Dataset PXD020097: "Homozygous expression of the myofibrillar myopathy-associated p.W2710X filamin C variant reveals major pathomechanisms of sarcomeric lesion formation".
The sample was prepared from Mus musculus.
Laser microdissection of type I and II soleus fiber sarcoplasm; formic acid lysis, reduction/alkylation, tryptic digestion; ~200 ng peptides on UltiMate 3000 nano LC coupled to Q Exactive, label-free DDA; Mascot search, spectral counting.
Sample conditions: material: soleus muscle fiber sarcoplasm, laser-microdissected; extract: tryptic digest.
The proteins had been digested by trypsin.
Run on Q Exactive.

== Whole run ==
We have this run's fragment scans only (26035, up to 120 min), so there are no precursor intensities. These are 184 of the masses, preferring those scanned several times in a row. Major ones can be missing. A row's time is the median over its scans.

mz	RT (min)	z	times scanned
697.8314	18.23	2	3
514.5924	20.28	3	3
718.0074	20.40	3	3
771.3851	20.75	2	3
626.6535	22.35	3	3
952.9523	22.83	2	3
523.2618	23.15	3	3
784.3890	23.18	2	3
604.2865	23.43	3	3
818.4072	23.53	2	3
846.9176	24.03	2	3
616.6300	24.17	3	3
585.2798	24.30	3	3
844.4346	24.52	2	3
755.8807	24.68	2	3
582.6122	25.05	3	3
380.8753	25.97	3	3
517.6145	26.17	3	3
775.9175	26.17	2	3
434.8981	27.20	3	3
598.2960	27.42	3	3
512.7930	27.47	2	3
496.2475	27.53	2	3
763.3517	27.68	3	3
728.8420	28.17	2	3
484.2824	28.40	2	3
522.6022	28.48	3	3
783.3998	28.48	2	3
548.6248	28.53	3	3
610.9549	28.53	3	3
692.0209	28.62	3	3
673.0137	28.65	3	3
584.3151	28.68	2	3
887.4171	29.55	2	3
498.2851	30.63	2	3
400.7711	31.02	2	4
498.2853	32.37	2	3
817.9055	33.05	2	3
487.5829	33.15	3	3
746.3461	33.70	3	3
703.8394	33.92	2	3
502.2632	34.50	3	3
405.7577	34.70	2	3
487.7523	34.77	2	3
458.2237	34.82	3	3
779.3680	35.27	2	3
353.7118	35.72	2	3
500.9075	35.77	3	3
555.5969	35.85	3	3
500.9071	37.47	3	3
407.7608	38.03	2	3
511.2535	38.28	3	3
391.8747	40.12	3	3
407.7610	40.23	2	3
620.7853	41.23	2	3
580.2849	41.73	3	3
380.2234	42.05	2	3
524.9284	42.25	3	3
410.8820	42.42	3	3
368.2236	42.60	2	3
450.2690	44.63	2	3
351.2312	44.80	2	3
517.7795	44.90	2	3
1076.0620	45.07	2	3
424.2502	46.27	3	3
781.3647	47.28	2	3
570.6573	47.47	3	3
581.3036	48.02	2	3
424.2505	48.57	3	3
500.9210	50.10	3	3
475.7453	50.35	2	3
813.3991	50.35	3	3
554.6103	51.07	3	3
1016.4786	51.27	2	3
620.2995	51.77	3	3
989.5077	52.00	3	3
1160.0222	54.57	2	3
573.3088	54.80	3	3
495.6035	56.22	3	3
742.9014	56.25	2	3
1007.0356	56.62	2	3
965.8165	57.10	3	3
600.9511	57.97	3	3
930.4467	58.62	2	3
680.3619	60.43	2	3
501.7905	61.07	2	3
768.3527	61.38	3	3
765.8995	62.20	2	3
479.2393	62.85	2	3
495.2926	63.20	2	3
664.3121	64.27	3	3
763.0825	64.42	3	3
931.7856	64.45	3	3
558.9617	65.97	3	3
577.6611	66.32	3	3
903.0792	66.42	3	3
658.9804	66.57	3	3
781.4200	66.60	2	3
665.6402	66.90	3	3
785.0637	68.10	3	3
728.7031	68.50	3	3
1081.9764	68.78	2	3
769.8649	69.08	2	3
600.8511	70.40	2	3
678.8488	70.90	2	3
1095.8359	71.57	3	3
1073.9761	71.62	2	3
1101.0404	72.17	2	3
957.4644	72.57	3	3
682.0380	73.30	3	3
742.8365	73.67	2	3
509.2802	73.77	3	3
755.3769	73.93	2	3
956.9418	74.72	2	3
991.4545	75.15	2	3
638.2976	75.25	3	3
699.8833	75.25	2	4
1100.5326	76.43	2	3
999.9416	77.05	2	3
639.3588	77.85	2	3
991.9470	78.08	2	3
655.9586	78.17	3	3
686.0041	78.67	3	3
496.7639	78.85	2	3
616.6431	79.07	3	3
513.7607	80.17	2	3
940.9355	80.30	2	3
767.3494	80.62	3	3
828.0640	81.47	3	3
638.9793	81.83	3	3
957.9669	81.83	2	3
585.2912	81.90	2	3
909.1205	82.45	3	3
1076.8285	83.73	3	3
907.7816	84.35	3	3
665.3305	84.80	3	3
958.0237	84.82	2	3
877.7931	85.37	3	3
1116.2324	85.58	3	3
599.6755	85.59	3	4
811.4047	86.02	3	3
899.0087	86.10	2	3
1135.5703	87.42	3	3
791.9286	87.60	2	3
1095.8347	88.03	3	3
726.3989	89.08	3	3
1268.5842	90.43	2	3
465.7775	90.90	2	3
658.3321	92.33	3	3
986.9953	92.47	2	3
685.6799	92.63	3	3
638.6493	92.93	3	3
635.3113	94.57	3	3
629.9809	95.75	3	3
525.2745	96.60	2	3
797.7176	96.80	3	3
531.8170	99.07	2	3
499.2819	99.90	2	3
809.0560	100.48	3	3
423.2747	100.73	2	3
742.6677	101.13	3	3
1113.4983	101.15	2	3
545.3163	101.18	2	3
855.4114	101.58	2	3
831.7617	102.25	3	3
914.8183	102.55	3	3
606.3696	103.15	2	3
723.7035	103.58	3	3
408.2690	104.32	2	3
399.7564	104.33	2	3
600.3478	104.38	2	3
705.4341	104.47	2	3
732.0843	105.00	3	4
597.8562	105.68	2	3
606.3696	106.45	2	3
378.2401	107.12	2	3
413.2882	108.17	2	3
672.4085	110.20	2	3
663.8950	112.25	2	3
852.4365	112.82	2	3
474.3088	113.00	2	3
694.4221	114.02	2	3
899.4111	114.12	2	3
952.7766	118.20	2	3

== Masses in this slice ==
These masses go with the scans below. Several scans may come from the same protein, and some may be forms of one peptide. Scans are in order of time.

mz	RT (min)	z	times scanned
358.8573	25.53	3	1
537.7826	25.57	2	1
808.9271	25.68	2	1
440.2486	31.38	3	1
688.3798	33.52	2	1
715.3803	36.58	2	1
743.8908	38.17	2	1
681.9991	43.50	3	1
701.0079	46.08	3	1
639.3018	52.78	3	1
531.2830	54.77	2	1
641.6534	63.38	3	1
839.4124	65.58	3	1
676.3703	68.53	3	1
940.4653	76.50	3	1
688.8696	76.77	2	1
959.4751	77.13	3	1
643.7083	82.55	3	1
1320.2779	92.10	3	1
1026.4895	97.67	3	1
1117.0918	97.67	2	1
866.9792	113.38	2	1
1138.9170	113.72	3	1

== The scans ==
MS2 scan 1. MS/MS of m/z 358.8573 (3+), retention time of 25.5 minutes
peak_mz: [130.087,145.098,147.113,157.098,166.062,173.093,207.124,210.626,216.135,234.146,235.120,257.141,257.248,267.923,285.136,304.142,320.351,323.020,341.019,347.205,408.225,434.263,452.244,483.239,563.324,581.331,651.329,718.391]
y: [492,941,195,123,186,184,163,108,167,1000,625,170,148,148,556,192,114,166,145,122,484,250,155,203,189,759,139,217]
Annotated peaks: 147.11 (y1 +K), 234.15 (y2 +S), 434.26 (y4 +TV), 581.33 (y5 +F), 718.39 (y6 +H), 408.23 (y7++ +P), 173.09 (b2 +TA), 130.09 (y1-NH3), 216.14 (y2-H2O), 563.32 (y5-H2O), 145.10 (a2), 207.12 (PH-CO internal), 235.12 (PH internal), 257.14 (HF-CO internal), 285.14 (HF internal), 483.24 (PHFT internal)
Sequence: TASPHFTVSK
Certainty: 0.99
Source protein: Titin (Ttn, A2ASS6)

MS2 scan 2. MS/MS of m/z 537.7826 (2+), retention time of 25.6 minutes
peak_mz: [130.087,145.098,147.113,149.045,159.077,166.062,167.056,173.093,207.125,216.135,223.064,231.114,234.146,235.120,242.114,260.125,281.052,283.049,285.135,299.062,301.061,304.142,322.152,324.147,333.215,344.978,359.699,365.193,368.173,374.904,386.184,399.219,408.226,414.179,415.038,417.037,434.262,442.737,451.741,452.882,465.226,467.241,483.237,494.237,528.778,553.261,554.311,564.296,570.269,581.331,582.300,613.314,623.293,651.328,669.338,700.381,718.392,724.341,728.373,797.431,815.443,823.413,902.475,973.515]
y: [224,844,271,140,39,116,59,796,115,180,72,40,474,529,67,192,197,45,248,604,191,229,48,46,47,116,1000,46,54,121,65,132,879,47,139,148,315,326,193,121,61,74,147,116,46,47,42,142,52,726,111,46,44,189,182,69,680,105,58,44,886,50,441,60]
Same neutral mass as scan 1, at another charge and at about the same time. Recurring here: scan 1's b2, y1, y2, y4, y5, y6 and y7++.
Annotated peaks: 147.11 (y1 +K), 234.15 (y2 +S), 333.22 (y3 +V), 434.26 (y4 +T), 581.33 (y5 +F), 718.39 (y6 +H), 359.70 (y6++), 815.44 (y7 +P), 408.23 (y7++), 902.48 (y8 +S), 451.74 (y8++), 973.52 (y9 +A), 173.09 (b2 +TA), 260.13 (b3 +S), 494.24 (b5 +PH), 130.09 (y1-NH3), 216.14 (y2-H2O), 700.38 (y6-H2O), 797.43 (y7-H2O), 399.22 (y7-H2O++), 442.74 (y8-H2O++), 242.11 (b3-H2O), 623.29 (b6-H2O), 724.34 (b7-H2O), 823.41 (b8-H2O), 145.10 (a2), 528.78 (precursor-H2O++), 159.08 (AS internal), 207.13 (PH-CO internal), 235.12 (PH internal), 285.14 (HF internal), 304.14 (SPH-H2O internal), 322.15 (SPH internal), 368.17 (HFT-H2O internal), 386.18 (HFT internal), 483.24 (PHFT internal), 669.34 (PHFTVS internal)
Sequence: TASPHFTVSK
Certainty: 0.99
Source protein: Titin (Ttn, A2ASS6)

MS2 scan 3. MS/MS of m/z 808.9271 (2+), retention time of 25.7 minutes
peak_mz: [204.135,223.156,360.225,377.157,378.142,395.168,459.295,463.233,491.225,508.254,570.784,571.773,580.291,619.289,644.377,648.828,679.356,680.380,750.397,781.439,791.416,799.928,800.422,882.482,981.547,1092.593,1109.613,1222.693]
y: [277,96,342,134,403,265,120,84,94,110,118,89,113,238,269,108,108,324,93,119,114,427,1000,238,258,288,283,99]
Annotated peaks: 204.14 (y2 +GK), 360.23 (y4 +GV), 459.30 (y5 +V), 644.38 (y7 +GQ), 781.44 (y8 +H), 882.48 (y9 +T), 981.55 (y10 +V), 1109.61 (y11 +Q), 1222.69 (y12 +I), 680.38 (y13++ +H), 395.17 (b3 +QEH), 508.25 (b4 +I), 1092.59 (y11-NH3), 377.16 (b3-H2O), 378.14 (b3-NH3), 491.23 (b4-NH3), 619.29 (b5-NH3), 570.78 (b10-H2O++), 648.83 (b12-H2O++), 799.93 (precursor-H2O++), 800.42 (precursor-NH3++)
Sequence: QEHIQVTHGQVGVGK
Certainty: 0.99
Source protein: Titin (Ttn, A2ASS6)

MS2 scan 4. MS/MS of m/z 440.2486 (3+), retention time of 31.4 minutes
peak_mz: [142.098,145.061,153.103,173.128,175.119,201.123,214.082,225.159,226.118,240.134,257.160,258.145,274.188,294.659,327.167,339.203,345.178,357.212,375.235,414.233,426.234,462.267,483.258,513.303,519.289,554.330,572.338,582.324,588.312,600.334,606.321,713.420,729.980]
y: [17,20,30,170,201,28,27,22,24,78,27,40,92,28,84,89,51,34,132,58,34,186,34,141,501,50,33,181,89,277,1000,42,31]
Annotated peaks: 175.12 (y1 +R), 274.19 (y2 +V), 375.24 (y3 +T), 462.27 (y4 +S), 519.29 (y5 +G), 606.32 (y6 +S), 258.15 (b2 +KE), 357.21 (b3 +V), 414.23 (b4 +G), 513.30 (b5 +V), 600.33 (b6 +S), 713.42 (b7 +I), 257.16 (y2-NH3), 588.31 (y6-H2O), 294.66 (y6-H2O++), 240.13 (b2-H2O), 339.20 (b3-H2O), 582.32 (b6-H2O), 572.34 (a6), 145.06 (SG internal), 173.13 (SI-CO internal), 201.12 (SI internal), 345.18 (SISG internal)
Sequence: KEVGVSISGSTVR
Certainty: 0.99
Source protein: Titin (Ttn, A2ASS6)

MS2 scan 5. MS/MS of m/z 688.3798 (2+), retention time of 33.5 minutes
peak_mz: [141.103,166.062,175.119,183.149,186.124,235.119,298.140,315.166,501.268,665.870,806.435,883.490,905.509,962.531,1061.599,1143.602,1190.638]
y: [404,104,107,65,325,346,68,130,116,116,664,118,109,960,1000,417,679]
Annotated peaks: 175.12 (y1 +R), 806.44 (y8), 905.51 (y9 +V), 962.53 (y10 +G), 1061.60 (y11 +V), 1190.64 (y12 +E), 186.12 (b1 +[+57.0215]-K), 315.17 (b2 +E), 501.27 (b10++), 298.14 (b2-NH3)
Sequence: [+57.0215]-KEVGVSISGSTVR
Certainty: 0.80
Close rivals: K[+57.0215]EVGVSISGSTVR, probability 0.10
Source protein: Titin (Ttn, A2ASS6)

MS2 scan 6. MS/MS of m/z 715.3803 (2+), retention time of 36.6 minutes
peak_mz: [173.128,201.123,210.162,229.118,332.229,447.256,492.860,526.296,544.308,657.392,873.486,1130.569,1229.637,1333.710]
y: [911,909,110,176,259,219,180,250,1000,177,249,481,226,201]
Annotated peaks: 332.23 (y3 +GKK), 447.26 (y4 +D), 544.31 (y5 +P), 657.39 (y6 +L), 1130.57 (y10), 1229.64 (y11 +V), 201.12 (b2 +SL), 526.30 (y5-H2O), 173.13 (a2), 229.12 (VE internal)
Sequence: SLVEESQLPDGKK
Certainty: 0.99
Source protein: Titin (Ttn, A2ASS6)

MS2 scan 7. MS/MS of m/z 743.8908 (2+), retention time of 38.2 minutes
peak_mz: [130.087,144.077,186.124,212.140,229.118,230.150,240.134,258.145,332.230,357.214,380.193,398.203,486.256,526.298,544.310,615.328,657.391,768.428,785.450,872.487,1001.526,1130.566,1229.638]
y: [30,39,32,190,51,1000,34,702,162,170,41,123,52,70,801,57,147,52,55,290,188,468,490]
Compared with scan 6, the neutral mass is about 57.02 Da heavier. The peaks in common include that scan's y3, y5, y6, y10 and y11. Shifted by that mass: scan 6's b2 to 258.15.
Annotated peaks: 332.23 (y3 +GKK), 544.31 (y5 +PD), 657.39 (y6 +L), 785.45 (y7 +Q), 872.49 (y8 +S), 1001.53 (y9 +E), 1130.57 (y10 +E), 1229.64 (y11 +V), 615.33 (y11++), 258.15 (b2 +[+57.0215]-SL), 357.21 (b3 +V), 486.26 (b4 +E), 130.09 (y1-NH3), 526.30 (y5-H2O), 768.43 (y7-NH3), 240.13 (b2-H2O), 230.15 (a2), 186.12 (GK internal), 229.12 (VE internal), 398.20 (PDGK internal)
Sequence: [+57.0215]-SLVEESQLPDGKK
Certainty: 0.70
Source protein: Titin (Ttn, A2ASS6), if the peptide is right

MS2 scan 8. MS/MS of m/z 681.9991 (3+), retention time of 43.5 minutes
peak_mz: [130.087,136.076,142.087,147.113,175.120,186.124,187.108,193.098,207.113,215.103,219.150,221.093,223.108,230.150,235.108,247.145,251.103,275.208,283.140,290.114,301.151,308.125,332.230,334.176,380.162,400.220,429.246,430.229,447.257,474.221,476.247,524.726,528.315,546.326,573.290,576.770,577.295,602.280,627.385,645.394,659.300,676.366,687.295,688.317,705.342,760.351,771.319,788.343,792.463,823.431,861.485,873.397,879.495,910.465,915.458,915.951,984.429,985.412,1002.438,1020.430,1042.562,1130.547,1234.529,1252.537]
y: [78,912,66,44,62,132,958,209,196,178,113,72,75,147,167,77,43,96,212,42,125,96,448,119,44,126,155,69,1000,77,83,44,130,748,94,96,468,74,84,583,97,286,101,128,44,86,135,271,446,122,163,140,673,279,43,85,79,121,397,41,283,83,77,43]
Annotated peaks: 147.11 (y1 +K), 275.21 (y2 +K), 332.23 (y3 +G), 447.26 (y4 +D), 546.33 (y5 +V), 645.39 (y6 +V), 792.46 (y7 +F), 879.50 (y8 +S), 1042.56 (y9 +Y), 915.46 (y16++), 215.10 (b2 +DV), 573.29 (b5 +TKE), 688.32 (b6 +D), 873.40 (b8 +QG), 1002.44 (b9 +E), 1252.54 (b11 +YS), 130.09 (y1-NH3), 429.25 (y4-H2O), 430.23 (y4-NH3), 528.32 (y5-H2O), 627.39 (y6-H2O), 861.49 (y8-H2O), 577.30 (y10-H2O++), 984.43 (b9-H2O), 985.41 (b9-NH3), 1234.53 (b11-H2O), 187.11 (a2), 186.12 (GK internal), 207.11 (SF-CO internal), 219.15 (FV-CO internal), 223.11 (YS-CO internal), 230.15 (TK internal), 235.11 (SF internal), 247.15 (FV internal), 251.10 (YS internal), 301.15 (DGK internal), 334.18 (SFV internal), 400.22 (VDGK internal), 474.22 (TKED internal), 136.08 (immonium Y)
Sequence: DVTKEDQGEYSFVVDGKK
Certainty: 0.99
Source protein: Titin (Ttn, A2ASS6)

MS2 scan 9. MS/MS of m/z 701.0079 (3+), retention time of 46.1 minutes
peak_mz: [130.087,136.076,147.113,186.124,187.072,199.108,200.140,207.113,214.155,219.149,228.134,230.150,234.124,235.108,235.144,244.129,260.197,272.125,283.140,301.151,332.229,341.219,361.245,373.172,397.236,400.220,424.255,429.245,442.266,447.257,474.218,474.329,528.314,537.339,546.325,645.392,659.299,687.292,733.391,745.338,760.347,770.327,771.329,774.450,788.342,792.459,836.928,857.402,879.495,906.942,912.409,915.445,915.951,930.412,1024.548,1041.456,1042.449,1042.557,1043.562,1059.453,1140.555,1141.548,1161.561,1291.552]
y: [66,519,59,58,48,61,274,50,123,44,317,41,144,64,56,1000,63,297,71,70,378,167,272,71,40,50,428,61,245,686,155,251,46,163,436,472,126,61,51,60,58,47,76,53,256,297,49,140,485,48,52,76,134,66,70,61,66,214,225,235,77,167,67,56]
Relative to scan 8, the neutral mass is about 57.03 Da heavier. Shared peaks include scan 8's y3, y4, y5, y6, y7, y8, y9 and y16++. Shifted by that mass: that scan's b2 to 272.13, b6 to 745.34, b8 to 930.41, b9 to 1059.45.
Annotated peaks: 147.11 (y1 +K), 332.23 (y3 +GK), 447.26 (y4 +D), 546.33 (y5 +V), 645.39 (y6 +V), 792.46 (y7 +F), 879.50 (y8 +S), 1042.56 (y9 +Y), 915.45 (y16++), 272.13 (b2 +[+57.0215]-DV), 373.17 (b3 +T), 745.34 (b6 +KED), 930.41 (b8 +QG), 1059.45 (b9 +E), 130.09 (y1-NH3), 429.25 (y4-H2O), 528.31 (y5-H2O), 774.45 (y7-H2O), 1024.55 (y9-H2O), 906.94 (y16-NH3++), 912.41 (b8-H2O), 1041.46 (b9-H2O), 1291.55 (b11-H2O), 244.13 (a2), 186.12 (GK internal), 187.07 (GE internal), 207.11 (SF-CO internal), 230.15 (TK internal), 235.11 (SF internal), 301.15 (DGK internal), 400.22 (VDGK internal), 474.22 (TKED internal), 136.08 (immonium Y), 915.95 (y16++ isotope), 1043.56 (y9 isotope)
Sequence: [+57.0215]-DVTKEDQGEYSFVVDGKK
Certainty: 0.70
Source protein: Titin (Ttn, A2ASS6), if the peptide is right

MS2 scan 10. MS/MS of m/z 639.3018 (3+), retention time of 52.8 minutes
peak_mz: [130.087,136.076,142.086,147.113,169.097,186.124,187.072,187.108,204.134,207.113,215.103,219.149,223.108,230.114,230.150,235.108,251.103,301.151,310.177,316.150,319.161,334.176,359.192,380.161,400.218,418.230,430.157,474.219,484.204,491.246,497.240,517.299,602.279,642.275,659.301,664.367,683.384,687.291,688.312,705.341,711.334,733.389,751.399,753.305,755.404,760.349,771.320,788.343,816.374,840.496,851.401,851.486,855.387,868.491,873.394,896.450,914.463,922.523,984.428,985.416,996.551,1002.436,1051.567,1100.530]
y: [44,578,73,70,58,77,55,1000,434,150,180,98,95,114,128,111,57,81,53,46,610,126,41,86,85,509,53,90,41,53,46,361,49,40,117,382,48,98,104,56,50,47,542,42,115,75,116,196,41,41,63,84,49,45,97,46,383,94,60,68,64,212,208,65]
Against scan 8, this peptide measures about 128.09 Da lighter. Recurring here: scan 8's b2, b6, b8, b9 and y1. Moved by the same mass: scan 8's y3 to 204.13 (y2 here), y4 to 319.16 (y3 here), y5 to 418.23 (y4 here), y6 to 517.30 (y5 here), y7 to 664.37 (y6 here).
Annotated peaks: 147.11 (y1 +K), 204.13 (y2 +G), 319.16 (y3 +D), 418.23 (y4 +V), 517.30 (y5 +V), 664.37 (y6 +F), 751.40 (y7 +S), 914.46 (y8 +Y), 1100.53 (y10 +GE), 851.40 (y15++), 215.10 (b2 +DV), 316.15 (b3 +T), 688.31 (b6 +KED), 816.37 (b7 +Q), 873.39 (b8 +G), 1002.44 (b9 +E), 130.09 (y1-NH3), 186.12 (y2-H2O), 301.15 (y3-H2O), 400.22 (y4-H2O), 733.39 (y7-H2O), 896.45 (y8-H2O), 855.39 (b8-H2O), 984.43 (b9-H2O), 985.42 (b9-NH3), 187.11 (a2), 187.07 (GE internal), 207.11 (SF-CO internal), 223.11 (YS-CO internal), 230.15 (TK internal), 235.11 (SF internal), 251.10 (YS internal), 334.18 (SFV internal), 359.19 (TKE internal), 430.16 (EDQG internal), 474.22 (TKED internal), 497.24 (YSFV internal), 136.08 (immonium Y)
Sequence: DVTKEDQGEYSFVVDGK
Certainty: 0.99
Source protein: Titin (Ttn, A2ASS6)

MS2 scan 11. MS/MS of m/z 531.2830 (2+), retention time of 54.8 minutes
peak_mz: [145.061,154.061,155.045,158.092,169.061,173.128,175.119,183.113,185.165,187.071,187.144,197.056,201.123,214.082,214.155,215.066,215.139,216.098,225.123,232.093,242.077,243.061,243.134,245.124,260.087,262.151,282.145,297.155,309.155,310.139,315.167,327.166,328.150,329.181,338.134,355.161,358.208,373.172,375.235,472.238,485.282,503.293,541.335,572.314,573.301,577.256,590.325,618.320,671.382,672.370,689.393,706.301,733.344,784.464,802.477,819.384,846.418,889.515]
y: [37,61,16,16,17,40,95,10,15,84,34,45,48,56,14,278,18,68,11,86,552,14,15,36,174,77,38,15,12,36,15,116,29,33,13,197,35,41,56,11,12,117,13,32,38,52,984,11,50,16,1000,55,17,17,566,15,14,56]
Annotated peaks: 175.12 (y1 +R), 262.15 (y2 +S), 503.29 (y5 +IAG), 590.33 (y6 +S), 689.39 (y7 +V), 373.17 (b4), 472.24 (b5 +V), 158.09 (y1-NH3), 245.12 (y2-NH3), 485.28 (y5-H2O), 572.31 (y6-H2O), 573.30 (y6-NH3), 671.38 (y7-H2O), 355.16 (b4-H2O), 145.06 (GS internal), 173.13 (SI-CO internal), 183.11 (SI-H2O internal), 201.12 (SI internal), 216.10 (AGS internal), 329.18 (AAVS internal)
Sequence: TEAAVSIAGSR
Certainty: 0.99
Source protein: DNA damage-induced apoptosis suppressor protein (Ddias, Q6NZG4)

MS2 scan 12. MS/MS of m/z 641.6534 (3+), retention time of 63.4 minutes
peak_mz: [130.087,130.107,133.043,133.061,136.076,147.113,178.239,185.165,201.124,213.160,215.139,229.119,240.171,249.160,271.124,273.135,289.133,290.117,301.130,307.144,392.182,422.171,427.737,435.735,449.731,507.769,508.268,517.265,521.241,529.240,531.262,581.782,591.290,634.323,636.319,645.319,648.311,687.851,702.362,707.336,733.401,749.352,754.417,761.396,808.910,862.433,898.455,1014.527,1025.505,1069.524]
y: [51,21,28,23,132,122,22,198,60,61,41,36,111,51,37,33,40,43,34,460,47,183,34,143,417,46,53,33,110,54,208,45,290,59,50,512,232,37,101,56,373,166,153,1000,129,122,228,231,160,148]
Annotated peaks: 147.11 (y1 +K), 307.14 (y2 +C[+57.0215]), 422.17 (y3 +D), 521.24 (y4 +V), 634.32 (y5 +I), 749.35 (y6 +D), 862.43 (y7 +L), 1025.51 (y8 +Y), 581.78 (y9++ +H), 591.29 (b4), 648.31 (b5 +G), 761.40 (b6 +I), 898.46 (b7 +H), 449.73 (b7++), 531.26 (b8++ +Y), 645.32 (b10++ +LD), 808.91 (b13++ +IVD), 130.09 (y1-NH3), 289.13 (y2-H2O), 290.12 (y2-NH3), 636.32 (b10-H2O++), 733.40 (a6), 185.17 (IV-CO internal), 201.12 (LD-CO internal), 213.16 (IV internal), 229.12 (LD internal), 273.14 (HY-CO internal), 301.13 (HY internal), 392.18 (YLD internal), 529.24 (HYLD internal), 133.04 (immonium C(cam)), 136.08 (immonium Y)
Sequence: [+57.0215]-VRYDGIHYLDIVDC[+57.0215]K
Certainty: 0.70
Source protein: Titin (Ttn, A2ASS6), if the peptide is right

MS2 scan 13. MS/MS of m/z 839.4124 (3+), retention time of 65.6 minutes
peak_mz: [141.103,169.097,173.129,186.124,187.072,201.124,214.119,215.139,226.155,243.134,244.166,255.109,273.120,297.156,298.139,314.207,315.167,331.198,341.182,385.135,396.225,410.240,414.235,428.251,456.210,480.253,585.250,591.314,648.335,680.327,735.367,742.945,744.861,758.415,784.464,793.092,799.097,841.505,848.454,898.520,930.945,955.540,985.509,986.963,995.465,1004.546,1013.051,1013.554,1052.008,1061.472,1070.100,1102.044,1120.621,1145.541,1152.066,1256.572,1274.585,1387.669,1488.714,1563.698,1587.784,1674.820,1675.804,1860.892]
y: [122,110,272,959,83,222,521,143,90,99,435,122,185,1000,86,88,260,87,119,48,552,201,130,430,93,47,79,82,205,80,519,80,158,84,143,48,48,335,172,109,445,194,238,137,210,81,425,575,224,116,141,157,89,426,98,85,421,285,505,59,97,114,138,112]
Annotated peaks: 244.17 (y2 +PK), 331.20 (y3 +S), 428.25 (y4 +P), 591.31 (y5 +Y), 648.34 (y6 +G), 735.37 (y7 +S), 848.45 (y8 +I), 985.51 (y9 +H), 1145.54 (y10 +C[+57.0215]), 1274.59 (y11 +E), 1387.67 (y12 +L), 1488.71 (y13 +T), 744.86 (y13++), 1587.78 (y14 +V), 1674.82 (y15 +S), 1860.89 (y17 +GE), 930.95 (y17++), 995.47 (y18++ +E), 1052.01 (y19++ +I), 1152.07 (y21++ +TV), 214.12 (b2 +NV), 315.17 (b3 +T), 414.24 (b4 +V), 226.16 (y2-H2O), 410.24 (y4-H2O), 1256.57 (y11-H2O), 297.16 (b3-H2O), 298.14 (b3-NH3), 396.23 (b4-H2O), 186.12 (a2), 173.13 (VT-CO internal), 187.07 (EG internal), 201.12 (VT internal), 215.14 (TL internal), 243.13 (IE internal), 314.21 (TVI internal)
Sequence: NVTVIEGESVTLEC[+57.0215]HISGYPSPK
Certainty: 0.99
Source protein: Titin (Ttn, A2ASS6)

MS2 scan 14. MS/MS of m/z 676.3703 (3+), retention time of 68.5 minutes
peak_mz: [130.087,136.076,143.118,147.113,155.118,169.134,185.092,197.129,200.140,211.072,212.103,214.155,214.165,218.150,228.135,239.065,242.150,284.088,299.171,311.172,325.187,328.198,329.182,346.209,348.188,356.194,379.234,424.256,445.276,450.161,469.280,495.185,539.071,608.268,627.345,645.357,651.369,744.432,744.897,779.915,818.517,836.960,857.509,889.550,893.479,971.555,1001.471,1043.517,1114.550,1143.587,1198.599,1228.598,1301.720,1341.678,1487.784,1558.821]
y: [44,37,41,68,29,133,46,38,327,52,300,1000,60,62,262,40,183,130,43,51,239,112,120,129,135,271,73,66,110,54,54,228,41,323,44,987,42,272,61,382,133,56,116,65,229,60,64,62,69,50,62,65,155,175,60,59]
Annotated peaks: 147.11 (y1 +K), 218.15 (y2 +A), 346.21 (y3 +Q), 445.28 (y4 +V), 818.52 (y7 +FLL), 889.55 (y8 +A), 1301.72 (y12), 651.37 (y12++), 1487.78 (y14 +GE), 1558.82 (y15 +A), 779.92 (y15++), 893.48 (y17++ +NI), 242.15 (b2 +[+57.0215]-AI), 356.19 (b3 +N), 469.28 (b4 +I), 130.09 (y1-NH3), 200.14 (y2-H2O), 329.18 (y3-NH3), 214.16 (a2), 328.20 (a3), 228.14 (IN internal), 299.17 (NIA internal)
Sequence: [+57.0215]-AINIAGETSSHAFLLVQAK
Certainty: 0.65
Source protein: Titin (Ttn, A2ASS6), if the peptide is right

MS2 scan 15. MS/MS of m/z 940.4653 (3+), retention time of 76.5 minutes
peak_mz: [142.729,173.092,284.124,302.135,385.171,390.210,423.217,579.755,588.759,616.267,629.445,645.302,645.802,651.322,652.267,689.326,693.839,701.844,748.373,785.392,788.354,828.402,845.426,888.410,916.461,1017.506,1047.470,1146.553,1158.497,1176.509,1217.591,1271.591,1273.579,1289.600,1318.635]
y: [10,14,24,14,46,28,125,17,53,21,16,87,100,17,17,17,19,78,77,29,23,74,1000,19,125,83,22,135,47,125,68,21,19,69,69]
Annotated peaks: 390.21 (y3 +SQR), 651.32 (y5 +NF), 748.37 (y6 +P), 845.43 (y7 +P), 423.22 (y7++), 916.46 (y8 +A), 1017.51 (y9 +T), 1146.55 (y10 +E), 1217.59 (y11 +A), 1318.64 (y12 +T), 173.09 (b2 +AT), 616.27 (b7), 788.35 (b9 +AT), 1047.47 (b12 +STA), 1176.51 (b13 +E), 1289.60 (b14 +L), 828.40 (y7-NH3), 1158.50 (b13-H2O), 1271.59 (b14-H2O), 284.12 (TAE-H2O internal), 302.14 (TAE internal)
Sequence: ATNGSGQATSTAELLVTAETAPPNFSQR
Certainty: 0.99
Source protein: Titin (Ttn, A2ASS6)

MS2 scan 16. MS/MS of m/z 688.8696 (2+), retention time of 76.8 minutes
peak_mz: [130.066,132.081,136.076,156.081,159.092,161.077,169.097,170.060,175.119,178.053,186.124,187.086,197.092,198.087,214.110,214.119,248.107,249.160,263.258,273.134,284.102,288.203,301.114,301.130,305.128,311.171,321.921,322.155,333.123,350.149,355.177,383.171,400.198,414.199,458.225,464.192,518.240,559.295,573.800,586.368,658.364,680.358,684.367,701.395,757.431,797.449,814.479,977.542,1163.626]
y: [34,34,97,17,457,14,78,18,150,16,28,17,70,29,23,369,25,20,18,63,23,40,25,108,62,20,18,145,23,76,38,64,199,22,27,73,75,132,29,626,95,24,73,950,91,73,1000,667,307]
Annotated peaks: 175.12 (y1 +R), 288.20 (y2 +I), 586.37 (y5 +GQL), 701.40 (y6 +N[+0.9840]), 814.48 (y7 +L), 977.54 (y8 +Y), 1163.63 (y9 +W), 214.12 (b2 +VN), 400.20 (b3 +W), 684.37 (y6-NH3), 797.45 (y7-NH3), 573.80 (y9-NH3++), 197.09 (b2-NH3), 383.17 (b3-NH3), 186.12 (a2), 680.36 (precursor-NH3++), 273.13 (NW-CO internal), 301.11 (N[+0.9840]GQ internal), 301.13 (NW internal), 322.16 (WY-CO internal), 350.15 (WY internal), 414.20 (LN[+0.9840]GQ internal), 464.19 (NWY internal), 136.08 (immonium Y), 159.09 (immonium W)
Sequence: VNWYLN[+0.9840]GQLIR
Certainty: 0.99
Source protein: Titin (Ttn, A2ASS6)

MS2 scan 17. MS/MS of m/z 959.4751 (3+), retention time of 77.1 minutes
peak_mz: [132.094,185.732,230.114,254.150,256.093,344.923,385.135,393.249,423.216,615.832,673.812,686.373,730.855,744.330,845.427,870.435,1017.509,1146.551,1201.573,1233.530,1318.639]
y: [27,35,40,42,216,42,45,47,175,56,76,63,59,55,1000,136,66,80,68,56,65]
Annotated peaks: 845.43 (y7), 423.22 (y7++), 1017.51 (y9 +TA), 1146.55 (y10 +E), 1318.64 (y12 +TA), 230.11 (b2 +[+57.0215]-AT), 744.33 (b8), 1233.53 (b13)
Sequence: [+57.0215]-ATNGSGQATSTAELLVTAETAPPNFSQR
Certainty: 0.35
Source protein: Titin (Ttn, A2ASS6), if the peptide is right

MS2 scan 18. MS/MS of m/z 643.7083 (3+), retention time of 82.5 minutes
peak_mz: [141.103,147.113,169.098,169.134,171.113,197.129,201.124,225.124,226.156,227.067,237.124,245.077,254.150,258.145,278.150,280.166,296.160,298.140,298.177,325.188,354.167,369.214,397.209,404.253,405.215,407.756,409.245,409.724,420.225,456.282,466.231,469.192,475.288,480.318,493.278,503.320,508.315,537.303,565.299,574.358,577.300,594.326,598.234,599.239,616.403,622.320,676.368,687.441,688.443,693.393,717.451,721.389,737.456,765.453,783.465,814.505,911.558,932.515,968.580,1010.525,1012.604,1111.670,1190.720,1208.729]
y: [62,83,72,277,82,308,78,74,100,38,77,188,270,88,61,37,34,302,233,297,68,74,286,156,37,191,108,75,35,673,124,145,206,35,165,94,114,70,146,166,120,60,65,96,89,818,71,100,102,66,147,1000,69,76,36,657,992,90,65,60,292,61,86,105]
Annotated peaks: 147.11 (y1 +K), 404.25 (y4 +SGL), 503.32 (y5 +V), 616.40 (y6 +L), 717.45 (y7 +T), 814.51 (y8 +P), 407.76 (y8++), 911.56 (y9 +P), 456.28 (y9++), 1012.60 (y10 +T), 1111.67 (y11 +V), 1208.73 (y12 +P), 254.15 (b2 +[+57.0215]-VP), 325.19 (b3 +A), 493.28 (b5 +PA), 622.32 (b6 +E), 721.39 (b7 +V), 1190.72 (y12-H2O), 226.16 (a2), 594.33 (a6), 693.39 (a7), 141.10 (PA-CO internal), 169.10 (PA internal), 169.13 (VP-CO internal), 171.11 (GL internal), 197.13 (VP internal), 201.12 (VT internal), 258.15 (SGL internal), 278.15 (TPP-H2O internal), 280.17 (PVT-H2O internal), 296.16 (TPP internal), 298.14 (PAE internal), 298.18 (PVT internal), 397.21 (PAEV internal), 409.25 (PPTL internal), 466.23 (PAPAE internal), 508.32 (PPTLV internal), 565.30 (PAPAEV internal)
Sequence: [+57.0215]-VPAPAEVPVTPPTLVSGLK
Certainty: 0.75
Source protein: Titin (Ttn, A2ASS6), if the peptide is right

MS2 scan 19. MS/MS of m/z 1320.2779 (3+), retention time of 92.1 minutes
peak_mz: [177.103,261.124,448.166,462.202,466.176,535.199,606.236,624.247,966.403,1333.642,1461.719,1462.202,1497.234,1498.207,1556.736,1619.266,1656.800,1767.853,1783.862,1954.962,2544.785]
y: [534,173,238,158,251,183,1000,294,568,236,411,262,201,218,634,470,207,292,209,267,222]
Annotated peaks: 1556.74 (y13), 1783.86 (y15 +QV), 1461.72 (y26++), 1497.23 (y27++ +A), 466.18 (b3 +[+57.0215]-FTC[+57.0215]), 624.25 (b5 +SA), 966.40 (b8 +VNE), 448.17 (b3-H2O), 535.20 (b4-H2O), 606.24 (b5-H2O), 177.10 (a1)
Sequence: [+57.0215]-FTC[+57.0215]SAVNEAGTVSTSC[+57.0215]YLAVQVSEEFDKETTLTEK
Certainty: 0.40
Source protein: Titin (Ttn, A2ASS6), if the peptide is right

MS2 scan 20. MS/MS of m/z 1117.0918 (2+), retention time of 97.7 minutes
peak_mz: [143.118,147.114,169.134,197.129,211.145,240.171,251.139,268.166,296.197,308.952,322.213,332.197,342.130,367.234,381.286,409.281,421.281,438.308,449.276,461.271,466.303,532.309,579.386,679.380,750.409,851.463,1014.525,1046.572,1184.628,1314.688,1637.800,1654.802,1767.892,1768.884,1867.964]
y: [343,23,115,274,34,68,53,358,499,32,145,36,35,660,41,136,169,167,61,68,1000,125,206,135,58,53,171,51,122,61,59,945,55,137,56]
Annotated peaks: 147.11 (y1 +K), 461.27 (y4 +SNI), 532.31 (y5 +A), 679.38 (y6 +F), 750.41 (y7 +A), 851.46 (y8 +T), 1014.53 (y9 +Y), 1184.63 (y11 +GI), 1654.80 (y15), 1767.89 (y16 +L), 268.17 (b2 +[+57.0215]-IP), 367.23 (b3 +V), 466.30 (b4 +V), 579.39 (b5 +L), 143.12 (a1), 240.17 (a2), 438.31 (a4), 169.13 (PV-CO internal), 197.13 (PV internal), 211.15 (LP internal), 296.20 (PVV internal), 342.13 (PED internal), 409.28 (PVVL internal)
Sequence: [+57.0215]-IPVVLPEDEGIYTAFASNIK
Certainty: 0.70
Source protein: Titin (Ttn, A2ASS6), if the peptide is right

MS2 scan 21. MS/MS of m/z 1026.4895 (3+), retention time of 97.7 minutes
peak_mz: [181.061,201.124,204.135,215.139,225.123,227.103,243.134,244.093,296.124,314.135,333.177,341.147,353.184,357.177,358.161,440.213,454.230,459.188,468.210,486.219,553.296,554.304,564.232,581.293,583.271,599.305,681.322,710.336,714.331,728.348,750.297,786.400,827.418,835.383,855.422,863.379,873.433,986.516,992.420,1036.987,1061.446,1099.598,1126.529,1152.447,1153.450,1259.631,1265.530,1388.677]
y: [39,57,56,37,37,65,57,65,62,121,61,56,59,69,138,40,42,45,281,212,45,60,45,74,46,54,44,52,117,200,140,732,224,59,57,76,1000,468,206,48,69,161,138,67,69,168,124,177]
Annotated peaks: 204.14 (y2 +GK), 333.18 (y3 +E), 786.40 (y7), 873.43 (y8 +S), 986.52 (y9 +I), 1099.60 (y10 +I), 1259.63 (y11 +C[+57.0215]), 1388.68 (y12 +E), 243.13 (b2 +EL), 486.22 (b4 +QD), 599.31 (b5 +I), 728.35 (b6 +E), 827.42 (b7 +V), 855.42 (y8-H2O), 225.12 (b2-H2O), 353.18 (b3-H2O), 468.21 (b4-H2O), 581.29 (b5-H2O), 710.34 (b6-H2O), 215.14 (a2), 201.12 (IS internal), 227.10 (PE internal), 244.09 (QD internal), 296.12 (PES-H2O internal), 314.14 (PES internal), 341.15 (PEN internal), 357.18 (LQD internal), 358.16 (DIE internal), 454.23 (PENI internal), 564.23 (PESYS internal), 583.27 (PENIE internal)
Sequence: ELQDIEVPESYSGELEC[+57.0215]IISPENIEGK
Certainty: 0.99
Source protein: Titin (Ttn, A2ASS6)

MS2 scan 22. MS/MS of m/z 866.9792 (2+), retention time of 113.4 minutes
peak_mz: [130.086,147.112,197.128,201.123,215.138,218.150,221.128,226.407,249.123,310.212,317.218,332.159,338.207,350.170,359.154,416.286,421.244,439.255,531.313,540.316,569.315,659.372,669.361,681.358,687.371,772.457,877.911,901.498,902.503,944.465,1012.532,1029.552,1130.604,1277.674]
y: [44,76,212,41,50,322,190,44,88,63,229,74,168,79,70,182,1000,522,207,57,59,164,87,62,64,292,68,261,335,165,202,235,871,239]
Annotated peaks: 147.11 (y1 +K), 218.15 (y2 +A), 317.22 (y3 +V), 416.29 (y4 +V), 531.31 (y5 +D), 659.37 (y6 +Q), 772.46 (y7 +L), 901.50 (y8 +E), 1029.55 (y9 +Q), 1130.60 (y10 +T), 1277.67 (y11 +F), 130.09 (y1-NH3), 201.12 (y2-NH3), 1012.53 (y9-NH3), 338.21 (b3-NH3), 439.26 (b4-NH3), 687.37 (b6-NH3), 944.47 (b8-NH3), 197.13 (IT-H2O internal), 215.14 (IT internal), 221.13 (TF-CO internal), 249.12 (TF internal), 332.16 (TFT-H2O internal), 350.17 (TFT internal), 359.15 (TQE internal)
Sequence: QLITFTQELQDVVAK
Certainty: 0.99
Source protein: Titin (Ttn, A2ASS6)

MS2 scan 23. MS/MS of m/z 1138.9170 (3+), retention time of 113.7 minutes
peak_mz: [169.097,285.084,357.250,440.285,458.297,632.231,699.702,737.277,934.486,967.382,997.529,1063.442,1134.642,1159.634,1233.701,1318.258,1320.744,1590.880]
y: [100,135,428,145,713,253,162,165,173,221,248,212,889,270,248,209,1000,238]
Annotated peaks: 357.25 (y3 +PLK), 458.30 (y4 +T), 1134.64 (y10), 1233.70 (y11 +V), 1320.74 (y12 +S), 1590.88 (y15 +GNV), 737.28 (b7), 440.29 (y4-H2O), 632.23 (b6-H2O), 967.38 (b9-H2O), 169.10 (PA internal)
Sequence: EDAGNYSFTIPALGLSTSGNVSVYSVDVITPLK
Certainty: 0.60
Source protein: Titin (Ttn, A2ASS6), if the peptide is right

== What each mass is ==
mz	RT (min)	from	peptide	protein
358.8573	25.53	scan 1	TASPHFTVSK	Ttn
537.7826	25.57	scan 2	TASPHFTVSK	Ttn
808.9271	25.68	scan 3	QEHIQVTHGQVGVGK	Ttn
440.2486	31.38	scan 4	KEVGVSISGSTVR	Ttn
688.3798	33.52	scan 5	[+57.0215]-KEVGVSISGSTVR (site uncertain)	Ttn
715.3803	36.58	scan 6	SLVEESQLPDGKK	Ttn
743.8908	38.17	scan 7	[+57.0215]-SLVEESQLPDGKK (uncertain)	Ttn, if the peptide is right
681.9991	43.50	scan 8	DVTKEDQGEYSFVVDGKK	Ttn
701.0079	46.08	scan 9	[+57.0215]-DVTKEDQGEYSFVVDGKK (uncertain)	Ttn, if the peptide is right
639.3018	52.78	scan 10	DVTKEDQGEYSFVVDGK	Ttn
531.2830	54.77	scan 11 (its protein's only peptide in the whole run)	TEAAVSIAGSR	Ddias (rests on one peptide)
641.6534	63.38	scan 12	[+57.0215]-VRYDGIHYLDIVDC[+57.0215]K (uncertain)	Ttn, if the peptide is right
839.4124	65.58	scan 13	NVTVIEGESVTLEC[+57.0215]HISGYPSPK	Ttn
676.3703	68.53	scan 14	[+57.0215]-AINIAGETSSHAFLLVQAK (uncertain)	Ttn, if the peptide is right
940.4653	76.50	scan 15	ATNGSGQATSTAELLVTAETAPPNFSQR	Ttn
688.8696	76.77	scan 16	VNWYLN[+0.9840]GQLIR	Ttn
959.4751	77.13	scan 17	[+57.0215]-ATNGSGQATSTAELLVTAETAPPNFSQR (only a guess)	Ttn, if the peptide is right
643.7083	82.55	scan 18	[+57.0215]-VPAPAEVPVTPPTLVSGLK (uncertain)	Ttn, if the peptide is right
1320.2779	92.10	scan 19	[+57.0215]-FTC[+57.0215]SAVNEAGTVSTSC[+57.0215]YLAVQVSEEFDKETTLTEK (only a guess)	Ttn, if the peptide is right
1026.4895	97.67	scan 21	ELQDIEVPESYSGELEC[+57.0215]IISPENIEGK	Ttn
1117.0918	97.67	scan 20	[+57.0215]-IPVVLPEDEGIYTAFASNIK (uncertain)	Ttn, if the peptide is right
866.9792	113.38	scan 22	QLITFTQELQDVVAK	Ttn
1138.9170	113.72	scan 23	EDAGNYSFTIPALGLSTSGNVSVYSVDVITPLK (uncertain)	Ttn, if the peptide is right

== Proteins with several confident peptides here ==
- Scans 1, 2, 3, 4, 5, 6, 8, 10, 13, 15, 16, 21 and 22: 11 peptides of Titin (Ttn, A2ASS6). These scans cover residues 82-109, 684-698, 812-821, 903-915, 954-976, 1805-1817, 1878-1888, 2178-2192, 2278-2304 and 2333-2350 of its 35213 residues. Scans 7, 9, 12, 14, 17, 18, 19, 20 and 23 may belong here too.